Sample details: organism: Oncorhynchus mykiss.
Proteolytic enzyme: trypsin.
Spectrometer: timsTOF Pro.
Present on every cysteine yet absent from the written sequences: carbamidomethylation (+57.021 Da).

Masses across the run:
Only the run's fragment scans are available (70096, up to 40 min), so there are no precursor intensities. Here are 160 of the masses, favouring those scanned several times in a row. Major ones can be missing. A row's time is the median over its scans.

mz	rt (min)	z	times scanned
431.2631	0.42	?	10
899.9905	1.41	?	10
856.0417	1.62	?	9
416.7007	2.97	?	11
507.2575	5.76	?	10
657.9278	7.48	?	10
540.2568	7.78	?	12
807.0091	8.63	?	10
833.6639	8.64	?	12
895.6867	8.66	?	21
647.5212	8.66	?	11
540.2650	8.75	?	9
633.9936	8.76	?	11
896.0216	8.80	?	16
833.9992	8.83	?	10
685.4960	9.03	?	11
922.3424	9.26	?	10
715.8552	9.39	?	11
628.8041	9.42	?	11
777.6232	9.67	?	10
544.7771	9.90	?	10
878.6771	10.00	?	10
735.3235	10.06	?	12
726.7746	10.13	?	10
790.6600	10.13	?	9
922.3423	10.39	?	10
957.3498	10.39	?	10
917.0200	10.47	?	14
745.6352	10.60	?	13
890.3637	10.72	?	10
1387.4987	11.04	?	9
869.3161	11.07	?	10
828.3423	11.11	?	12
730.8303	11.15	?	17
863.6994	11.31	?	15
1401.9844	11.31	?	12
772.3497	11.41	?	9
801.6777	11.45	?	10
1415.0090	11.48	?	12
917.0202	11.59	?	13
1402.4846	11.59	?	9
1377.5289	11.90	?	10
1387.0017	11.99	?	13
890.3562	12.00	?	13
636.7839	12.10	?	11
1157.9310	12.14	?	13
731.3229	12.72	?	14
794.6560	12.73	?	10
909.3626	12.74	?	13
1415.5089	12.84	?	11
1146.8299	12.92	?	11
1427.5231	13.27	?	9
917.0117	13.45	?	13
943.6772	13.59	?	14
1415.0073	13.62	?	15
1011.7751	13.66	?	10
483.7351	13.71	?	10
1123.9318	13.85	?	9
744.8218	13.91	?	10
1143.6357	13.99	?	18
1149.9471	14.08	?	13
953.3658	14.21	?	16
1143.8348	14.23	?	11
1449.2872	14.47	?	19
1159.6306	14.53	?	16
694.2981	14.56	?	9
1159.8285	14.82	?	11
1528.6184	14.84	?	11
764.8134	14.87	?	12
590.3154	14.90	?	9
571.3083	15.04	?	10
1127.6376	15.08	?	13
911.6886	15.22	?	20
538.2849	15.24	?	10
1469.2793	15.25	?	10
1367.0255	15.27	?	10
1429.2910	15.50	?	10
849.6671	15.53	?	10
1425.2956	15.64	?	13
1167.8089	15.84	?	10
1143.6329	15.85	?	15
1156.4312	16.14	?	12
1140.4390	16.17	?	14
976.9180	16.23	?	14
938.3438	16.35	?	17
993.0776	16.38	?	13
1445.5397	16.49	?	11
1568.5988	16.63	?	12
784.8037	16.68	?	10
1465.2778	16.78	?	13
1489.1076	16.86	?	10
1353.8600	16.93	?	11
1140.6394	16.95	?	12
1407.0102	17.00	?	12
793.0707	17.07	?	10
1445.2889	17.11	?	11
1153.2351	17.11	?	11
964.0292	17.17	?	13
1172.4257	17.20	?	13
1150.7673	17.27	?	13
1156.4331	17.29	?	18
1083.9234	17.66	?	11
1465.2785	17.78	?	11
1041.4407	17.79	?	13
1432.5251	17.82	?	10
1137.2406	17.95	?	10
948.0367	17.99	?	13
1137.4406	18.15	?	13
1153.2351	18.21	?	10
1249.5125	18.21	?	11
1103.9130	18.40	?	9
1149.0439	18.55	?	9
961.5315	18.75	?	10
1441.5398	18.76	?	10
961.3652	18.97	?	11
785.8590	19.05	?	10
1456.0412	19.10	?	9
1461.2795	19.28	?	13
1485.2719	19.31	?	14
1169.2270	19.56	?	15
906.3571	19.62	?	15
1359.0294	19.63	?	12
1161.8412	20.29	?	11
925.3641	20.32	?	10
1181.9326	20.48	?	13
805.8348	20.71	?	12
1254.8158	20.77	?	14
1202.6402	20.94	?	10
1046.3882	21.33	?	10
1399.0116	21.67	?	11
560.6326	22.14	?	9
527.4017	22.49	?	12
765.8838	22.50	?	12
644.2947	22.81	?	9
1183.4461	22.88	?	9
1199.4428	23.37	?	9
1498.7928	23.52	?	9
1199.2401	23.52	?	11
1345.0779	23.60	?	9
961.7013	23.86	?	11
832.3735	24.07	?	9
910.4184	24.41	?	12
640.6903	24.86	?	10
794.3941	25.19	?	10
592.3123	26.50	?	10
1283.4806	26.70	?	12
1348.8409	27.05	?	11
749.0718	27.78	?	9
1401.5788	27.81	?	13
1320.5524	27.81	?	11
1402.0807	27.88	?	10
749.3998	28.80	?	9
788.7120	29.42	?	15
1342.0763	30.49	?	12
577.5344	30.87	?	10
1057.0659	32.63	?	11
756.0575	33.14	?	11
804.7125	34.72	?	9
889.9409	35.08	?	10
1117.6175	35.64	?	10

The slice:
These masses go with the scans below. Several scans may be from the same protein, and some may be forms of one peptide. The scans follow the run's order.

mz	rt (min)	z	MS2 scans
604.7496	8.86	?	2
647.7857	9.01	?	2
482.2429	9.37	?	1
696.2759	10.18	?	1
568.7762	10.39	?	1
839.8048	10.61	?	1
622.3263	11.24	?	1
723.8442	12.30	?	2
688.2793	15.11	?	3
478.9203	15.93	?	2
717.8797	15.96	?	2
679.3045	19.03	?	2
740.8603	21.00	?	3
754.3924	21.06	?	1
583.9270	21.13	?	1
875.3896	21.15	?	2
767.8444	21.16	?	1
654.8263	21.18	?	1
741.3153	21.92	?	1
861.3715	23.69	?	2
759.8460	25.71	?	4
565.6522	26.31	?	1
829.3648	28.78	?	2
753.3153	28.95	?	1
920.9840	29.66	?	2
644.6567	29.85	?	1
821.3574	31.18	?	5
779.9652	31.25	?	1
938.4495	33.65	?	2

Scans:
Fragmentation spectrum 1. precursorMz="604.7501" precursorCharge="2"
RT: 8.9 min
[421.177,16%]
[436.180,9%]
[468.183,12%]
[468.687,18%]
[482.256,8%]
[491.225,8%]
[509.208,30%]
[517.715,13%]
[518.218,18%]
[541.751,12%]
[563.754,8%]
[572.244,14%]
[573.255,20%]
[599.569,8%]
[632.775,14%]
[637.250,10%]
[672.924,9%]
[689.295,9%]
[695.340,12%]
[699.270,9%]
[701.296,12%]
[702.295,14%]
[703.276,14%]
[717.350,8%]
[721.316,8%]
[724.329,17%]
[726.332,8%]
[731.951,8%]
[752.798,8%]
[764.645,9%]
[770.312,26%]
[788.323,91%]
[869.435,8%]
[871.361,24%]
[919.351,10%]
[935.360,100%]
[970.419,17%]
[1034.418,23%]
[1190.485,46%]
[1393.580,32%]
Shortlist:
#1 SSVM(ox)SEM(ox)YSR (confidence 99%)
Ion assignments: 935.360 y7; 788.323 y6; 509.208 y8-NH3^2; 770.312 y6-H2O; 871.361 y7-CH4SO; 1034.418 y8; 724.329 y6-CH4SO; 421.177 b4; 572.244 y4; 517.715 y8^2; 468.183 y7^2; 701.296 y5; 637.250 b6

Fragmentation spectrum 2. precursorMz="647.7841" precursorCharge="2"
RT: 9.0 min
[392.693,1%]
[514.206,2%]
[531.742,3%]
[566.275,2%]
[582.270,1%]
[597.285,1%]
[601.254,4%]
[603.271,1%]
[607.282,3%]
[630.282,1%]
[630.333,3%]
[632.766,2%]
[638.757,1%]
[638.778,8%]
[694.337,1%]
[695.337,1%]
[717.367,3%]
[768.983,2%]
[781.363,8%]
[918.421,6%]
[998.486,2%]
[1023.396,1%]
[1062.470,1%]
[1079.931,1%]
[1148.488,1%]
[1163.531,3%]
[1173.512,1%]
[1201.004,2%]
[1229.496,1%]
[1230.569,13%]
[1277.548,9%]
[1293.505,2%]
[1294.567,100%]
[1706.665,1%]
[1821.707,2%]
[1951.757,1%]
Shortlist:
#1 MTGSHSQFM(ox)PR (confidence 99%)
Ion assignments: 1294.567 precursor; 781.363 y6; 638.778 precursor-H2O^2; 918.421 y7; 717.367 y6-CH4SO; 1163.531 y10; 630.333 y5-CH4SO; 531.742 y9^2; 514.206 b5; 566.275 y4; 1062.470 y9; 582.270 y10^2; 1023.396 b9; 694.337 y5

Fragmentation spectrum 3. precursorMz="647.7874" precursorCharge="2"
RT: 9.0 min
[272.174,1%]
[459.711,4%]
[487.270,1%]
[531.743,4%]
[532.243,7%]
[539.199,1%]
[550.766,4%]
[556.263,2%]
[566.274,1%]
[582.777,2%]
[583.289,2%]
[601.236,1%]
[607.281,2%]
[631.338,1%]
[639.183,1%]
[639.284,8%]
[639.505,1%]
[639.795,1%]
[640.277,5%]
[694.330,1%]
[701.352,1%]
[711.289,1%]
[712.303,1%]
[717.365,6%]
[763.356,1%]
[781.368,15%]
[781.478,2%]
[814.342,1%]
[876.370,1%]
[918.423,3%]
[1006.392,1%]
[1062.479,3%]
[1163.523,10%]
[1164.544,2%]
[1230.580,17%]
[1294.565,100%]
The same precursor as scan 2 and at about the same time. Recurring here: that scan's y4, y5, y6, y7, y9, y9^2 and y10.
Shortlist:
#1 MTGSHSQFM(ox)PR (confidence 99%)
Ion assignments: 1294.565 precursor; 781.368 y6; 1163.523 y10; 639.284 precursor-NH3^2; 717.365 y6-CH4SO; 531.743 y9^2; 459.711 y7^2; 918.423 y7; 1062.479 y9; 876.370 b8; 566.274 y4; 694.330 y5; 272.174 y2; 601.236 b6; 763.356 y6-H2O; 711.289 b7-H2O; 1006.392 b9-NH3

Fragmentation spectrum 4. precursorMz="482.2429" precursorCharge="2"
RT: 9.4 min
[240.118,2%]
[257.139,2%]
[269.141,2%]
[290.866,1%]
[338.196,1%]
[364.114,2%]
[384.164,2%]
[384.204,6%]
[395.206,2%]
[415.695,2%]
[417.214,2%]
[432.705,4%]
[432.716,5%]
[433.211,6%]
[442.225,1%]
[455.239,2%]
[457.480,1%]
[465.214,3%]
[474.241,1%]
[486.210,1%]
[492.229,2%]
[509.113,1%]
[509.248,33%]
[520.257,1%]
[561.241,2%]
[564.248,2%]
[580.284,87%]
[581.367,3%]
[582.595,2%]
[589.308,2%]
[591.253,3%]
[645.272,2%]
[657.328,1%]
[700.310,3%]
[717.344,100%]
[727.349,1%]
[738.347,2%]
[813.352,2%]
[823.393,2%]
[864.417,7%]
Shortlist:
#1 VFHANYGR (confidence 90%)
Ion assignments: 717.344 y6; 580.284 y5; 509.248 y4; 864.417 y7; 384.204 b3; 432.705 y7^2; 700.310 y6-NH3; 395.206 y3; 455.239 b4; 486.210 internal-HANY

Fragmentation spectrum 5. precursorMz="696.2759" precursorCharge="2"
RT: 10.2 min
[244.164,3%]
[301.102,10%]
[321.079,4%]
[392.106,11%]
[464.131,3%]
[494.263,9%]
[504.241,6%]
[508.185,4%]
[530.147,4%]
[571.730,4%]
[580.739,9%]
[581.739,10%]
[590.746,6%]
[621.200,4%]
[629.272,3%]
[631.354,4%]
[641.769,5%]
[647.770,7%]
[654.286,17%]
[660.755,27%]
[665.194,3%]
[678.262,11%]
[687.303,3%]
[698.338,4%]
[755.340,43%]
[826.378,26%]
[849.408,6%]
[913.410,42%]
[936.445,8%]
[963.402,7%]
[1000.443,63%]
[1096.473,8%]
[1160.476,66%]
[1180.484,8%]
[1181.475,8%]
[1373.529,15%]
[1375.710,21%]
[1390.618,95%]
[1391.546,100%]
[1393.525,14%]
Shortlist:
#1 ACCSSATCSLM(ox)K (confidence 99%)
Ion assignments: 1391.546 precursor; 1160.476 y10; 1000.443 y9; 755.340 y6; 913.410 y8; 660.755 y11^2; 826.378 y7; 392.106 b3; 494.263 y4; 580.739 y10^2; 1096.473 y10-CH4SO; 936.445 y9-CH4SO; 849.408 y8-CH4SO; 571.730 y10-H2O^2; 508.185 internal-CSLM(ox)

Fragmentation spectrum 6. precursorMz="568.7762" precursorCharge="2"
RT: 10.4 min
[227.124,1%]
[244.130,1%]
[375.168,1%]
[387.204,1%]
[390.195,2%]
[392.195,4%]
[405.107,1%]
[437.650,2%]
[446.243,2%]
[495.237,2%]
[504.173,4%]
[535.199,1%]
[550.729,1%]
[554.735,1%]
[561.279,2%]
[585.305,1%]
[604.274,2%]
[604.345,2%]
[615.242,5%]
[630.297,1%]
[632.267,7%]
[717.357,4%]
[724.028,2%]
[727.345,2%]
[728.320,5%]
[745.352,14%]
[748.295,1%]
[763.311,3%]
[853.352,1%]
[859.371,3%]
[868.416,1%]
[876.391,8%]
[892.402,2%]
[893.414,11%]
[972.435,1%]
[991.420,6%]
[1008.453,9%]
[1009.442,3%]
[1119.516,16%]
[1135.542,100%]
Shortlist:
#1 KDCEVLMNK (confidence 99%)
Ion assignments: 745.352 b6; 893.414 y7; 1008.453 y8; 876.391 b7; 632.267 b5; 991.420 y8-NH3; 615.242 b5-NH3; 728.320 b6-NH3; 717.357 a6; 504.173 internal-DCEV; 392.195 y3; 859.371 b7-NH3; 604.274 a5; 604.345 y5; 727.345 b6-H2O; 244.130 b2; 405.107 internal-DCE; 375.168 y3-NH3

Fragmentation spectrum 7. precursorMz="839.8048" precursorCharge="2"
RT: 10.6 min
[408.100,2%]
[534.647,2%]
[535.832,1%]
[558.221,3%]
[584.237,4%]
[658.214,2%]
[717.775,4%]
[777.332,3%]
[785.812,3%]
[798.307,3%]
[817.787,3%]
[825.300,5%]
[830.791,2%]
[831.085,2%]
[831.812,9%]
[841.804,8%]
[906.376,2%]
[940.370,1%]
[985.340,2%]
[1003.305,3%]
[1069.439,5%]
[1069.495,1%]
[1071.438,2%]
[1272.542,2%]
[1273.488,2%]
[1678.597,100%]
Shortlist:
#1 SCCSDYETTCHMK (confidence 90%)
Ion assignments: 1678.597 precursor; 1069.439 y8; 558.221 y4-NH3; 777.332 y6; 1003.305 b8; 408.100 b3; 906.376 y7; 830.791 precursor-H2O^2

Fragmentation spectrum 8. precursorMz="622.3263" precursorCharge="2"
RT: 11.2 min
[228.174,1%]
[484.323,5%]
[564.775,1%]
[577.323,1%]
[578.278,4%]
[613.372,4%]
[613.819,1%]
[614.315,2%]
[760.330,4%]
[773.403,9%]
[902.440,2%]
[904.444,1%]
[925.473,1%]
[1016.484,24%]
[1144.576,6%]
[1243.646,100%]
Shortlist:
#1 VKNECEPVLR (confidence 99%)
Ion assignments: 1243.646 precursor; 1016.484 y8; 773.403 y6; 1144.576 y9; 484.323 y4; 613.372 y5; 760.330 b6; 902.440 y7; 228.174 b2; 613.819 precursor-NH3^2

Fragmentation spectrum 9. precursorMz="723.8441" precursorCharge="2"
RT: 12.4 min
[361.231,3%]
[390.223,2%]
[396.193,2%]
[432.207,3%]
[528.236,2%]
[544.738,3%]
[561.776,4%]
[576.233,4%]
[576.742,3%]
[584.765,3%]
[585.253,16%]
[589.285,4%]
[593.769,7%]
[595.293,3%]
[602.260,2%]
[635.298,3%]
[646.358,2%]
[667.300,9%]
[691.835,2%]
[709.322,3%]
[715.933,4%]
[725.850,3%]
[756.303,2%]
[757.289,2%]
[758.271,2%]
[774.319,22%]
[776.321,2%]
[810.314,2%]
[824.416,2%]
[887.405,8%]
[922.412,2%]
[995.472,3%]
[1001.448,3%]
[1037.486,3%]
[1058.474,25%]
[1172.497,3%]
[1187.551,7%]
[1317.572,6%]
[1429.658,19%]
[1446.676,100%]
Shortlist:
#1 IFQGNIDNNM(ox)HK (confidence 99%)
Ion assignments: 1446.676 precursor; 1058.474 y9; 774.319 y6; 585.253 y10-NH3^2; 667.300 y11^2; 887.405 y7; 593.769 y10^2; 584.765 y10-H2O^2; 595.293 y5-CH4SO; 1001.448 y8; 635.298 y11-CH4SO^2; 756.303 y6-H2O; 757.289 y6-NH3

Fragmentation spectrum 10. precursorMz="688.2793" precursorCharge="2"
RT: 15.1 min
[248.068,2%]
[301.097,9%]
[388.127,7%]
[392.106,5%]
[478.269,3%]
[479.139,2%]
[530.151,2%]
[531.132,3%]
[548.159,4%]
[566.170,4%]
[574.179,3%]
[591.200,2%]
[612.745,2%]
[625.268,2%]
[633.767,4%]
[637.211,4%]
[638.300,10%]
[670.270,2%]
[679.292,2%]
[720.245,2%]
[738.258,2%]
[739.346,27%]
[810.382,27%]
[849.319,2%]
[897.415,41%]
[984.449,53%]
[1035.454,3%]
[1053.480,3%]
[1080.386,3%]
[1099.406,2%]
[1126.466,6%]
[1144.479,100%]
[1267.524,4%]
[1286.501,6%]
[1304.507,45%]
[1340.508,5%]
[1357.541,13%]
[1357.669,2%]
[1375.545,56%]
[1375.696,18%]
Compared with scan 5, this peptide measures about 15.99 Da lighter. The peaks in common include scan 5's b3. Moved by the same mass: scan 5's y4 to 478.269, y6 to 739.346, y7 to 810.382, y8 to 897.415, y9 to 984.449.
Shortlist:
#1 ACCSSATCSLMK (confidence 99%)
Ion assignments: 1144.479 y10; 1375.545 precursor; 984.449 y9; 1304.507 y11; 897.415 y8; 810.382 y7; 739.346 y6; 638.300 y5; 1286.501 y11-H2O; 1126.466 y10-H2O; 392.106 b3; 566.170 b5; 548.159 b5-H2O; 637.211 b6; 478.269 y4; 1080.386 b10-H2O; 738.258 b7; 720.245 b7-H2O; 248.068 internal-CS; 479.139 b4

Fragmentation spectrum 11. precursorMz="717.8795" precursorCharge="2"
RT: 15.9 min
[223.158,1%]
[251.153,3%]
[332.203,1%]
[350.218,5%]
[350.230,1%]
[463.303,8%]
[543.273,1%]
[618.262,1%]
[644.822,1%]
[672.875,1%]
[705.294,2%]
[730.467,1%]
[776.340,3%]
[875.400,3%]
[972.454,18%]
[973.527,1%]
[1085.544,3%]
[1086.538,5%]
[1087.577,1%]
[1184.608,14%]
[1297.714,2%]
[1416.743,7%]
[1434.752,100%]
Shortlist:
#1 HLVLPVASHSSCK (confidence 99%)
Ion assignments: 1434.752 precursor; 972.454 y9; 1184.608 y11; 463.303 b4; 350.218 b3; 776.340 y7; 1085.544 y10; 251.153 b2; 875.400 y8; 1297.714 y12; 705.294 y6; 332.203 b3-H2O; 223.158 a2; 644.822 b12^2; 618.262 y5; 730.467 b7; 543.273 y10^2

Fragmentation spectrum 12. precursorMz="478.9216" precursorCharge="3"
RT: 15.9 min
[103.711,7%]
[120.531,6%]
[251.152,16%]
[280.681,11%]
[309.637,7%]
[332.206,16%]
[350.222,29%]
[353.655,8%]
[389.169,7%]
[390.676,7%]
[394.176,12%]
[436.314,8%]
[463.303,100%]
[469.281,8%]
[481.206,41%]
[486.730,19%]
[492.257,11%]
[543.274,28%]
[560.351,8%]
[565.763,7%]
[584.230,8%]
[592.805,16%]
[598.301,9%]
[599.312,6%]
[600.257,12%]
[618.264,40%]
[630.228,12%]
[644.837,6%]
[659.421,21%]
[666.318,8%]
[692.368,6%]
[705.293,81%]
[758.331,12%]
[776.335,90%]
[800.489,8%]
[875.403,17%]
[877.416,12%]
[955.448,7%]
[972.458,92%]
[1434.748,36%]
Same neutral mass as scan 11, at another charge and at about the same time. The peaks in common include scan 11's b4, b12^2, y5, y6, y7, y8, y9 and y10^2.
Shortlist:
#1 HLVLPVASHSSCK (confidence 99%)
Ion assignments: 463.303 b4; 972.458 y9; 776.335 y7; 705.293 y6; 481.206 y4; 618.264 y5; 1434.748 precursor; 350.222 b3; 543.274 y10^2; 659.421 b6; 486.730 y9^2; 875.403 y8; 592.805 y11^2; 332.206 b3-H2O; 251.152 b2; 394.176 y3; 600.257 y5-H2O; 758.331 y7-H2O; 492.257 internal-PVASH; 280.681 b5^2; 560.351 b5; 309.637 y5^2; 644.837 b12^2

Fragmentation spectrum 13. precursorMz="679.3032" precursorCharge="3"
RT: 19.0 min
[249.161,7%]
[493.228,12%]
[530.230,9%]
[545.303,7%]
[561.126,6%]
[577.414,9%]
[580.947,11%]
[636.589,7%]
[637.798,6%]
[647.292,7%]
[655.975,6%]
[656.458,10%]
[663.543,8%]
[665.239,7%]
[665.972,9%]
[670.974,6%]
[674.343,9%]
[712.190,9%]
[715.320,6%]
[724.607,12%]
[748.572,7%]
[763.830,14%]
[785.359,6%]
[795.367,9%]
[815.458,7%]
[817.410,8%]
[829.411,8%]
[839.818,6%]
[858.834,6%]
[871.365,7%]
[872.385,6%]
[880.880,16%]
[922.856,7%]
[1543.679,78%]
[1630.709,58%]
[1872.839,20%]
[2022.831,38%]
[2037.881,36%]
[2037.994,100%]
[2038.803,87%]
Shortlist:
#1 YLESPGDDSEHANFQQAK (confidence 30%)
Ion assignments: 1543.679 y14; 1630.709 y15; 1872.839 y17; 763.830 y14-NH3^2; 493.228 b4; 871.365 y16-H2O^2; 249.161 a2; 637.798 y11^2

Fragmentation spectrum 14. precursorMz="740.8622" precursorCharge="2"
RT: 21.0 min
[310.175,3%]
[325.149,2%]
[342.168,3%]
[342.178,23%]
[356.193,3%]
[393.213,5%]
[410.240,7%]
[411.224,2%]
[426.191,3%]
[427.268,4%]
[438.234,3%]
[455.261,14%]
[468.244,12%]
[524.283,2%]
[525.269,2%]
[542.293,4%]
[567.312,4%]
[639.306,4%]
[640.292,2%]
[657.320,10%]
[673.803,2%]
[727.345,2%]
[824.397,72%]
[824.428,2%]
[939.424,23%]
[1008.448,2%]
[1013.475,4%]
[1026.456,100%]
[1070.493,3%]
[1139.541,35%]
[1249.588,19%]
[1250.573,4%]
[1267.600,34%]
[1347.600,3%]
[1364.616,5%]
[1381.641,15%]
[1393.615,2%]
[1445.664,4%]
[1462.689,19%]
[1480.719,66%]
Shortlist:
#1 VNQISDPCVGTYK (confidence 99%)
Ion assignments: 1026.456 y9; 824.397 y7; 1480.719 precursor; 1139.541 y10; 1267.600 y11; 939.424 y8; 342.178 b3; 1249.588 y11-H2O; 1381.641 y12; 455.261 b4; 468.244 y4; 657.320 b6; 1364.616 y12-NH3; 393.213 y3-H2O; 542.293 b5; 567.312 y5; 639.306 b6-H2O; 1250.573 y11-NH3; 1013.475 b9; 427.268 a4; 438.234 b4-NH3; 310.175 y2; 356.193 internal-NQI; 1070.493 b10; 524.283 b5-H2O; 1008.448 y9-H2O; 325.149 b3-NH3; 640.292 b6-NH3; 727.345 y6; 525.269 b5-NH3; 411.224 y3

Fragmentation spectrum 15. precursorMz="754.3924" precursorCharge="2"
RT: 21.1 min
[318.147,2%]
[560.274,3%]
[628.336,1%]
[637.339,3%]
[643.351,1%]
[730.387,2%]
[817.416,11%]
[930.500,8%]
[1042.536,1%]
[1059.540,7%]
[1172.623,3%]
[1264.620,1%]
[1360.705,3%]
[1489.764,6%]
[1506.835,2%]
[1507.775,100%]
Shortlist:
#1 FSTIELSSNERPK (confidence 99%)
Ion assignments: 1507.775 precursor; 817.416 y7; 930.500 y8; 1059.540 y9; 1172.623 y10; 560.274 b5-H2O; 637.339 y11^2; 1360.705 y12; 730.387 y6; 318.147 b3-H2O; 1264.620 b11; 643.351 y5; 628.336 y11-H2O^2

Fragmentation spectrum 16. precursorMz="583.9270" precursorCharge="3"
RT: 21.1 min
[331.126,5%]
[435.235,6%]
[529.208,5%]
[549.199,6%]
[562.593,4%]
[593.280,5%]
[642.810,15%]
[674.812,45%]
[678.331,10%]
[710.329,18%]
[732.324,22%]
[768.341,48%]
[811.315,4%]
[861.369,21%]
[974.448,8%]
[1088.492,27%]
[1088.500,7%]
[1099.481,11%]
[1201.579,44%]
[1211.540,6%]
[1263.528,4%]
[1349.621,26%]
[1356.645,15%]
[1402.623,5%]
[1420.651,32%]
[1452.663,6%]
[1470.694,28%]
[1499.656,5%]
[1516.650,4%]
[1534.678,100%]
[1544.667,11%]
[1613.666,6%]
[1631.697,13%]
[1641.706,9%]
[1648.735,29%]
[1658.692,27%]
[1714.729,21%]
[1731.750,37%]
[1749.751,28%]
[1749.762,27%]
Shortlist:
#1 TNDAM(ox)INIECHYPR (confidence 99%)
Ion assignments: 1534.678 y12; 674.812 y10^2; 1201.579 y9; 1648.735 y13; 1088.492 y8; 1749.762 precursor; 732.324 y5; 861.369 y6; 710.329 y11^2; 642.810 y10-CH4SO^2; 1631.697 y13-NH3; 678.331 y11-CH4SO^2; 974.448 y7; 549.199 b5; 435.235 y3; 331.126 b3; 1402.623 y11-NH3; 562.593 precursor-CH4SO^3

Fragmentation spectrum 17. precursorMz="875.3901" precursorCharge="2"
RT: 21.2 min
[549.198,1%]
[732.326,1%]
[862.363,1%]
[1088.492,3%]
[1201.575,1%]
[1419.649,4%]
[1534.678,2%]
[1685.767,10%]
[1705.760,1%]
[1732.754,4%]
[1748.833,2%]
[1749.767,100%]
Same neutral mass as scan 16, at another charge and at about the same time. Shared peaks include that scan's b5, y5, y8, y9 and y12.
Shortlist:
#1 TNDAM(ox)INIECHYPR (confidence 90%)
Ion assignments: 1749.767 precursor; 1419.649 y11; 1088.492 y8; 1534.678 y12; 1201.575 y9; 732.326 y5; 549.198 b5

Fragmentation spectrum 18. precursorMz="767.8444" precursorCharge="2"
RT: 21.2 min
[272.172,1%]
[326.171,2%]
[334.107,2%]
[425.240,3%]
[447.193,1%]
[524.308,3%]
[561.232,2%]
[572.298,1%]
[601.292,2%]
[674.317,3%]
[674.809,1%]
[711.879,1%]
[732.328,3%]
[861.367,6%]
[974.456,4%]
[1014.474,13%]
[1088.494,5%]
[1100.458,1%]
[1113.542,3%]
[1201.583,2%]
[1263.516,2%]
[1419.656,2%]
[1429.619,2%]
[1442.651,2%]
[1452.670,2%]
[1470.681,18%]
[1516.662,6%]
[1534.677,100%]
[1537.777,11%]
Compared with scan 16, the neutral mass is about 215.08 Da lighter. The peaks in common include scan 16's y5, y6, y7, y8, y9 and y10^2. Moved by the same mass: scan 16's b5 to 334.107 (b3 here).
Shortlist:
#1 DAM(ox)INIECHYPR (confidence 99%)
Ion assignments: 1534.677 precursor; 861.367 y6; 1088.494 y8; 974.456 y7; 732.328 y5; 674.317 b6; 1201.583 y9; 334.107 b3; 601.292 y9^2; 1419.656 y11; 561.232 b5; 1263.516 b10; 1100.458 b9; 272.172 y2; 674.809 y10^2; 572.298 y4; 447.193 b4

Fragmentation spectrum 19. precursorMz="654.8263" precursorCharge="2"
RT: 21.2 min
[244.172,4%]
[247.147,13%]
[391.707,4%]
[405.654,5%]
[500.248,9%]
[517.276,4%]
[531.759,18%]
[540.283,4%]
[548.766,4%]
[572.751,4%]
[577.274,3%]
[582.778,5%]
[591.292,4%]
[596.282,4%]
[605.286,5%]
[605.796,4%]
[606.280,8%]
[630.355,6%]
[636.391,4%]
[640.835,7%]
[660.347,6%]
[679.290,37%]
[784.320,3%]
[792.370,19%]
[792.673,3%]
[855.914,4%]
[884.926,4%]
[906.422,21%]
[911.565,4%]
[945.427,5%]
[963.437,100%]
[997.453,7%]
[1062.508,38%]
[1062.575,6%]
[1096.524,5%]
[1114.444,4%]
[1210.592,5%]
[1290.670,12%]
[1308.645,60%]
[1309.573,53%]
Shortlist:
#1 VFVGNIDNDSTK (confidence 99%)
Ion assignments: 963.437 y9; 1308.645 precursor; 1062.508 y10; 679.290 y6; 906.422 y8; 792.370 y7; 531.759 y10^2; 247.147 b2; 500.248 b5-NH3; 630.355 b6; 945.427 y9-H2O; 605.286 y11^2; 517.276 b5; 596.282 y11-H2O^2

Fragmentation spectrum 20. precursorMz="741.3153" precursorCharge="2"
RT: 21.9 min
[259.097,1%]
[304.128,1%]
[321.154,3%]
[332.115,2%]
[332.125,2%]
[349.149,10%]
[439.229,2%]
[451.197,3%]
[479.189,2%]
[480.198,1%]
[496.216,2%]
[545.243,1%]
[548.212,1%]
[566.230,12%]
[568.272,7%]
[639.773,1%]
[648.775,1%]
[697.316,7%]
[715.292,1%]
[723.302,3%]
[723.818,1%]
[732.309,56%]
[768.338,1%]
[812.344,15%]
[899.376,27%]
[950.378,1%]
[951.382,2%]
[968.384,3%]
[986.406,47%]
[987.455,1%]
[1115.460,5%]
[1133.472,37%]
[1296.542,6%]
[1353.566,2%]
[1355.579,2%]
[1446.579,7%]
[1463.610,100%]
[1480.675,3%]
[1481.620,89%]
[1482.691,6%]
Shortlist:
#1 QGYFSSDEETYR (confidence 99%)
Ion assignments: 1481.620 precursor; 732.309 precursor-H2O^2; 986.406 y8; 1133.472 y9; 899.376 y7; 812.344 y6; 566.230 b5-NH3; 349.149 b3; 697.316 y5; 568.272 y4; 1296.542 y10; 1115.460 y9-H2O; 968.384 y8-H2O; 321.154 a3; 496.216 b4; 332.125 b3-NH3; 479.189 b4-NH3; 439.229 y3; 1353.566 y11; 639.773 y10-H2O^2; 648.775 y10^2

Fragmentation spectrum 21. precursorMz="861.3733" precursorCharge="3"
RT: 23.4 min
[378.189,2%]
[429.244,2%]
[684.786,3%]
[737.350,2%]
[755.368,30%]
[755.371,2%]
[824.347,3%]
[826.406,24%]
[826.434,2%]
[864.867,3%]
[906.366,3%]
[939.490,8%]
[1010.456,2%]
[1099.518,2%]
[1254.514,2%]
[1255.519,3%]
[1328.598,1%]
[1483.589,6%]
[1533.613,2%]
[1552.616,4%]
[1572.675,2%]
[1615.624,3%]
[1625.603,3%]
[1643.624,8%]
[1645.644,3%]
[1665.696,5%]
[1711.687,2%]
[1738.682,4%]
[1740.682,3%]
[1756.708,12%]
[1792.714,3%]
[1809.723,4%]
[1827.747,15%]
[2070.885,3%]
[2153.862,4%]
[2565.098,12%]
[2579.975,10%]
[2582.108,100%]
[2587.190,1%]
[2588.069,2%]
Shortlist:
#1 WSHTPQCIDENDCIAPDNPNAK (confidence 90%)
Ion assignments: 2582.108 precursor; 755.368 y7; 826.406 y8; 1827.747 b15; 1756.708 b14; 1643.624 b13; 939.490 y9; 1483.589 b12; 1809.723 b15-H2O; 1738.682 b14-H2O; 2153.862 b18; 1625.603 b13-H2O; 1615.624 a13; 2070.885 y18; 1255.519 b10 13C; 684.786 b11^2; 1099.518 y10; 1254.514 b10; 1572.675 y14; 378.189 y7^2; 429.244 y4; 1010.456 b8; 1328.598 y12

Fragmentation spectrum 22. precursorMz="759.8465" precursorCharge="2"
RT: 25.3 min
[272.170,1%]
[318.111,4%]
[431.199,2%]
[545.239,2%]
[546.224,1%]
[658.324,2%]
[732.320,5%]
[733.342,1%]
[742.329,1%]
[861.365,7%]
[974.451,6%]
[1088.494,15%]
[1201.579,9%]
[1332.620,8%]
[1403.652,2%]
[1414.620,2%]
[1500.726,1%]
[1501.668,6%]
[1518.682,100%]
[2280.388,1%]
Relative to scan 18, this peptide measures about 16.00 Da lighter. Shared peaks include that scan's y2, y5, y6, y7, y8 and y9. Moved by the same mass: that scan's b3 to 318.111, b4 to 431.199, b5 to 545.239, b6 to 658.324, y11 to 1403.652.
Shortlist:
#1 DAMINIECHYPR (confidence 99%)
Ion assignments: 1518.682 precursor; 1088.494 y8; 1201.579 y9; 1332.620 y10; 861.365 y6; 974.451 y7; 732.320 y5; 318.111 b3; 431.199 b4; 658.324 b6; 545.239 b5; 1403.652 y11; 272.170 y2

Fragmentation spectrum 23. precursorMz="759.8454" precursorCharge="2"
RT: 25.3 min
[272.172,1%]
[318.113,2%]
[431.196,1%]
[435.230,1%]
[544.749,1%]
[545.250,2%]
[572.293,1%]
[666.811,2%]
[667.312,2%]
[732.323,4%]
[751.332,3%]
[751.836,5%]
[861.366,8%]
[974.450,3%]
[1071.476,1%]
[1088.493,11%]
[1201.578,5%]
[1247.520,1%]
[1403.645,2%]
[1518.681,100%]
Same precursor as scan 22 and at about the same time. The peaks in common include that scan's b4, y2, y5, y6, y7, y8, y9 and y11.
Shortlist:
#1 DAMINIECHYPR (confidence 99%)
Ion assignments: 1518.681 precursor; 1088.493 y8; 861.366 y6; 1201.578 y9; 751.836 precursor-NH3^2 13C; 732.323 y5; 751.332 precursor-NH3^2; 974.450 y7; 1403.645 y11; 667.312 y10^2 13C; 318.113 b3; 666.811 y10^2; 545.250 y8^2 13C; 435.230 y3; 544.749 y8^2; 1247.520 b10; 431.196 b4; 272.172 y2; 572.293 y4; 1071.476 y8-NH3

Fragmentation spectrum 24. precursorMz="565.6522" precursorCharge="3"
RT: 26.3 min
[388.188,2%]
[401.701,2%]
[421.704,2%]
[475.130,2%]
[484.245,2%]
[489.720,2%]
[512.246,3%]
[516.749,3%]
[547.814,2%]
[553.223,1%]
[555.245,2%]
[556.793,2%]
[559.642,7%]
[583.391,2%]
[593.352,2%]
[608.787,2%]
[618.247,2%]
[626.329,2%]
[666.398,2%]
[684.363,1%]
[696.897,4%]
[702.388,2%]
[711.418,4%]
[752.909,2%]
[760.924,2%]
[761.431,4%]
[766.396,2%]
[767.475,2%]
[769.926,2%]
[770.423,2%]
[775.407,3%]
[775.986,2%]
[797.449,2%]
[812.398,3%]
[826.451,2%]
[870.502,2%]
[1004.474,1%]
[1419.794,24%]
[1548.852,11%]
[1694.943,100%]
Shortlist:
#1 RPEELSLLRPVEEK (confidence 90%)
Ion assignments: 1694.943 precursor; 1419.794 b12; 1548.852 b13; 559.642 precursor-H2O^3; 512.246 b4; 870.502 y7; 547.814 b9^2; 770.423 y13^2 13C; 760.924 y13-H2O^2; 769.926 y13^2

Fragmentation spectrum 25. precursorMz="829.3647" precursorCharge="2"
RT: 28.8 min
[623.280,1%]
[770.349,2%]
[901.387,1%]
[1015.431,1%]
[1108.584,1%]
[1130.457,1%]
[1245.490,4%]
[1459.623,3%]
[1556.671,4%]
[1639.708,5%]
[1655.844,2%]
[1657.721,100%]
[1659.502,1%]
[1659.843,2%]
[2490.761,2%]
Shortlist:
#1 TPTIDDNMFCTGASK (confidence 90%)
Ion assignments: 1657.721 precursor; 1556.671 y14; 1245.490 y11; 1459.623 y13; 770.349 y7; 1015.431 y9; 901.387 y8; 623.280 y6; 1130.457 y10

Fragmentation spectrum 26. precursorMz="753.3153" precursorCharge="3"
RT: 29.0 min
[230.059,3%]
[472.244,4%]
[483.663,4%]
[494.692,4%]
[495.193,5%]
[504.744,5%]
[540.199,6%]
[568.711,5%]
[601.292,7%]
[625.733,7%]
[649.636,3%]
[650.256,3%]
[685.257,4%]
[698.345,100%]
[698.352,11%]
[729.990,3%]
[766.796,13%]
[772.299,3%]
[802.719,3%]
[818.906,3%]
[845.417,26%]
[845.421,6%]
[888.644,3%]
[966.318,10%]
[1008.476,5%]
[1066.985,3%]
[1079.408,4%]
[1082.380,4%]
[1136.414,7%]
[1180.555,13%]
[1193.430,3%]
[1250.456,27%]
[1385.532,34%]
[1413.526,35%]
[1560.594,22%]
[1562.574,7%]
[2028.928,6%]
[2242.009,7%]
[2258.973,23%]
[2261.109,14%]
Shortlist:
#1 CDTEHYCIGGGYFPEEAPR (confidence 99%)
Ion assignments: 698.345 y6; 1413.526 b12; 1385.532 a12; 1250.456 b11; 845.417 y7; 1560.594 b13; 966.318 b7; 1136.414 b9; 625.733 b11^2; 601.292 y5; 540.199 b8^2; 568.711 b9^2; 504.744 y8^2; 1008.476 y8; 483.663 b7^2; 1079.408 b8; 472.244 y4; 1193.430 b10

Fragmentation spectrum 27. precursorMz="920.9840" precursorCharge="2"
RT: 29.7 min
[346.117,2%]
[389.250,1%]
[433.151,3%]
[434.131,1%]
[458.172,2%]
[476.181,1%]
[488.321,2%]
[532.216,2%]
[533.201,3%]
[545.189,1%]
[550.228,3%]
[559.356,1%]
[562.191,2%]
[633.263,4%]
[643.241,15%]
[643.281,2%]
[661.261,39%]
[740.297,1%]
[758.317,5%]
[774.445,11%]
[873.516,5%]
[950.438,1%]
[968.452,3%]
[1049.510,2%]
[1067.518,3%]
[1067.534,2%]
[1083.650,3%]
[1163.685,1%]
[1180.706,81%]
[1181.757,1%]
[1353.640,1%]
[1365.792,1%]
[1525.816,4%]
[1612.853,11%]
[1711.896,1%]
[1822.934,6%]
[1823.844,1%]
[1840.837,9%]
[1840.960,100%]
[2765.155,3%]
Shortlist:
#1 EVSCGQPPLVTNAVITR (confidence 99%)
Ion assignments: 1840.960 precursor; 1180.706 y11; 661.261 b6; 1612.853 y15; 774.445 y7; 873.516 y8; 758.317 b7; 633.263 a6; 1525.816 y14; 1067.518 b10; 1083.650 y10; 433.151 internal-SCGQ; 968.452 b9; 533.201 b5; 458.172 b4-H2O; 488.321 y4; 1049.510 b10-H2O; 346.117 internal-CGQ; 740.297 b7-H2O; 559.356 y5; 1365.792 y13; 950.438 b9-H2O; 389.250 y3; 476.181 b4; 1353.640 b13; 1163.685 y11-NH3

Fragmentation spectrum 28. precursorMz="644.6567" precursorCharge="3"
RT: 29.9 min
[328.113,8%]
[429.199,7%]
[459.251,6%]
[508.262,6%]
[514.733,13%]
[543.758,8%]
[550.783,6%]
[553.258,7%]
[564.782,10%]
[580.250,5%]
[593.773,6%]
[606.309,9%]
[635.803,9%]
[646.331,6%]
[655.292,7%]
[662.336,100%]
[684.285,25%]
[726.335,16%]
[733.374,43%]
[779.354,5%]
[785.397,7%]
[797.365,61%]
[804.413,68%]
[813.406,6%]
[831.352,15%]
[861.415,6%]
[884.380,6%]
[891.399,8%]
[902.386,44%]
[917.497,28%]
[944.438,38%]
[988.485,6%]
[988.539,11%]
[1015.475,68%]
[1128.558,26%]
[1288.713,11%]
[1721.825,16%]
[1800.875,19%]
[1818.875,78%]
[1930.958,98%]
Shortlist:
#1 IPDDVDAAFAIAAPGHHSK (confidence 99%)
Ion assignments: 662.336 y6; 1818.875 y18; 1015.475 b10; 804.413 y8; 797.365 b8; 733.374 y7; 944.438 b9; 917.497 y9; 1128.558 b11; 1800.875 y18-H2O; 726.335 b7; 1721.825 y17; 988.539 y10; 328.113 internal-PDD; 655.292 b6; 429.199 internal-PGHH; 861.415 y17^2; 508.262 y4; 459.251 y9^2; 779.354 b8-H2O

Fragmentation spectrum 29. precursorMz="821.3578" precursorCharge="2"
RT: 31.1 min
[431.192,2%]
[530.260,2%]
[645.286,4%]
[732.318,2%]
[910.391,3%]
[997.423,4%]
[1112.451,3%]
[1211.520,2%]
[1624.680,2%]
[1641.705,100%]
Shortlist:
#1 LPSSMEPFSCAQCK (confidence 60%)
Ion assignments: 1641.705 precursor; 997.423 y8; 645.286 b6

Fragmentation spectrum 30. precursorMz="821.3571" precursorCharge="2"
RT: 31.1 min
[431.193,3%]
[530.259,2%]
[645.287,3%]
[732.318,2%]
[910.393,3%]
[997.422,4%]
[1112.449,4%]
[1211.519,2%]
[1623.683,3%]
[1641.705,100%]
Shortlist:
#1 LPSSMEPFSCAQCK (confidence 60%)
Ion assignments: 1641.705 precursor; 997.422 y8; 645.287 b6

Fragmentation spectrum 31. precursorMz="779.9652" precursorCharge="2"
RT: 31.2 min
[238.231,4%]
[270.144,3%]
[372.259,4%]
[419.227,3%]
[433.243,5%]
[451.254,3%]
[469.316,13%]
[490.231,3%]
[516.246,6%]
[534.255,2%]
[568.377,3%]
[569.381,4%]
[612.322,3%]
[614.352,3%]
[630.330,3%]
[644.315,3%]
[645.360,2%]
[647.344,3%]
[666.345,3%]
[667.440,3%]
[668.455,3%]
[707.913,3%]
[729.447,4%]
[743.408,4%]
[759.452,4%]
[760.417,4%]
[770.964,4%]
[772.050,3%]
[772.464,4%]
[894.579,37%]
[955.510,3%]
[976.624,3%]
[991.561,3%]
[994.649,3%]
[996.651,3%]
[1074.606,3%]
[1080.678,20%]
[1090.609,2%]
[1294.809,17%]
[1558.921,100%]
Shortlist:
#1 TYTLSVINVVPKPK (confidence 99%)
Ion assignments: 1558.921 precursor; 894.579 y8; 1080.678 y10; 1294.809 y12; 469.316 y4; 729.447 y13^2; 770.964 precursor-H2O^2; 760.417 b7-H2O; 372.259 y3; 667.440 y6; 976.624 y9-NH3; 647.344 b6-H2O; 991.561 b9; 568.377 y5; 1090.609 b10

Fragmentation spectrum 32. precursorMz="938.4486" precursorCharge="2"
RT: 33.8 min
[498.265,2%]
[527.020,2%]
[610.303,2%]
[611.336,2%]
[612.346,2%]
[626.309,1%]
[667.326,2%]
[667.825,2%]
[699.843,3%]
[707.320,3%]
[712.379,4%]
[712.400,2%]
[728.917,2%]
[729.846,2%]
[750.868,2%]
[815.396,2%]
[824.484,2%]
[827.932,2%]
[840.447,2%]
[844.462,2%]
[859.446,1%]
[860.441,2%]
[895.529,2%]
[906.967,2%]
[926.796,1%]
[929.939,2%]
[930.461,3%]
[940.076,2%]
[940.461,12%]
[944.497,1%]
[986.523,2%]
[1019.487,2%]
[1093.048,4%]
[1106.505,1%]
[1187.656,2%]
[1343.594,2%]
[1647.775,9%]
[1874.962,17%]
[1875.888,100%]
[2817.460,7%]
Shortlist:
#1 DLSLDDETFQTLWHR (confidence 90%)
Ion assignments: 1875.888 precursor; 1647.775 y13; 712.379 y5; 929.939 precursor-NH3^2; 815.396 y13-H2O^2; 611.336 y4; 498.265 y3; 840.447 y6

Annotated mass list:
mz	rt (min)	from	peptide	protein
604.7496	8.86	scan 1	SSVM(ox)SEM(ox)YSR	Peptidase S1 domain-containing protein (A0A060YZR6)
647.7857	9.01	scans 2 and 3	MTGSHSQFM(ox)PR	Zona pellucida sperm-binding protein 3 (A0A8C7SMQ8)
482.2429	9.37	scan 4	VFHANYGR	SUEL-type lectin domain-containing protein (A0A8K9X991)
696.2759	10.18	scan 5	ACCSSATCSLM(ox)K	C1q domain-containing protein (A0A8C7PJF3)
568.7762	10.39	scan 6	KDCEVLMNK	FZ domain-containing protein (A0A8K9Y4P8)
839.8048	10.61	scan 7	SCCSDYETTCHMK	Vitronectin a (A0A8C7UDY8)
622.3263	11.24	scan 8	VKNECEPVLR	FZ domain-containing protein (A0A8K9Y4P8)
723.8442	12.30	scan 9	IFQGNIDNNM(ox)HK	MFGE8
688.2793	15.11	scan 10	ACCSSATCSLMK	C1q domain-containing protein (A0A8C7PJF3)
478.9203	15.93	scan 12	HLVLPVASHSSCK	Peptidase S1 domain-containing protein (A0A060YZR6)
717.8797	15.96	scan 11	HLVLPVASHSSCK	Peptidase S1 domain-containing protein (A0A060YZR6)
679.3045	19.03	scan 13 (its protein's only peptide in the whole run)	YLESPGDDSEHANFQQAK (only a guess)	Amyloid-beta A4 protein (A0A8C7LN46), if the peptide is right (rests on one peptide)
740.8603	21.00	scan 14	VNQISDPCVGTYK	SUEL-type lectin domain-containing protein (A0A8K9X991)
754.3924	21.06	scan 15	FSTIELSSNERPK	SUEL-type lectin domain-containing protein (A0A8K9X991)
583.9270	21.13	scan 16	TNDAM(ox)INIECHYPR	Zona pellucida sperm-binding protein 3 (A0A8C7SMQ8)
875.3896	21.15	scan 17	TNDAM(ox)INIECHYPR	Zona pellucida sperm-binding protein 3 (A0A8C7SMQ8)
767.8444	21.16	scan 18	DAM(ox)INIECHYPR	Zona pellucida sperm-binding protein 3 (A0A8C7SMQ8)
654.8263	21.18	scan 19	VFVGNIDNDSTK	MFGE8
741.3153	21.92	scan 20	QGYFSSDEETYR	Sushi domain-containing protein (A0A060YQ67)
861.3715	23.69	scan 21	WSHTPQCIDENDCIAPDNPNAK	Sushi domain-containing protein (A0A060YQ67)
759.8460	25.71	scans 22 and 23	DAMINIECHYPR	Zona pellucida sperm-binding protein 3 (A0A8C7SMQ8)
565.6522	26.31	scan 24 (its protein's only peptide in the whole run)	RPEELSLLRPVEEK	FERM domain containing kindlin 3b (A0A8K9VFU9) (rests on one peptide)
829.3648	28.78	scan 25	TPTIDDNMFCTGASK	a variant or close relative of Peptidase S1 domain-containing protein (A0A060YZR6)
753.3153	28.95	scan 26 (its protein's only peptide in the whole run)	CDTEHYCIGGGYFPEEAPR	Fibrinogen C-terminal domain-containing protein (A0A060ZE00) (rests on one peptide)
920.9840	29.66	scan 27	EVSCGQPPLVTNAVITR	Sushi domain-containing protein (A0A060YQ67)
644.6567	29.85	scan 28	IPDDVDAAFAIAAPGHHSK	Vitronectin a (A0A8C7UDY8)
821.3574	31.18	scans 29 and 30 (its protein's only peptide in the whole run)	LPSSMEPFSCAQCK (uncertain)	GATA-type domain-containing protein (A0A8C7NCE6), if the peptide is right (rests on one peptide)
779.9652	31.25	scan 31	TYTLSVINVVPKPK	Ig-like domain-containing protein (A0A8C7V731)
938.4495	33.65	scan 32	DLSLDDETFQTLWHR	FZ domain-containing protein (A0A8K9Y4P8)

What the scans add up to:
- Scans 1, 11, 12 and 25: 3 peptides of Peptidase S1 domain-containing protein (GSONMT00030399001, A0A060YZR6, Oncorhynchus mykiss) or of its close relatives.
- Scans 2, 3, 16, 17, 18, 22 and 23: 3 peptides of Zona pellucida sperm-binding protein 3 (LOC100135907, A0A8C7SMQ8, Oncorhynchus mykiss). These scans cover residues 191-204 and 305-315 of its 441 residues.
- Scans 4, 14 and 15: 3 peptides of SUEL-type lectin domain-containing protein (A0A8K9X991, Oncorhynchus mykiss). These scans cover residues 66-78, 203-215 and 248-255 of its 324 residues.
- Scans 6, 8 and 32: 3 peptides of FZ domain-containing protein (LOC110486889, A0A8K9Y4P8, Oncorhynchus mykiss). These scans cover residues 95-104, 219-227 and 462-476 of its 643 residues.
- Scans 7 and 28: 2 peptides of Vitronectin a (LOC110507682, A0A8C7UDY8, Oncorhynchus mykiss). These scans cover residues 47-59 and 305-323 of its 653 residues.
- Scans 9 and 19: 2 peptides of Milk fat globule EGF and factor V/VIII domain containing (MFGE8, A0A8K9X284, Oncorhynchus mykiss). These scans cover residues 291-302 and 459-470 of its 505 residues.
- Scans 20, 21 and 27: 3 peptides of Sushi domain-containing protein (GSONMT00033138001, A0A060YQ67, Oncorhynchus mykiss). These scans cover residues 35-46, 77-98 and 147-163 of its 288 residues.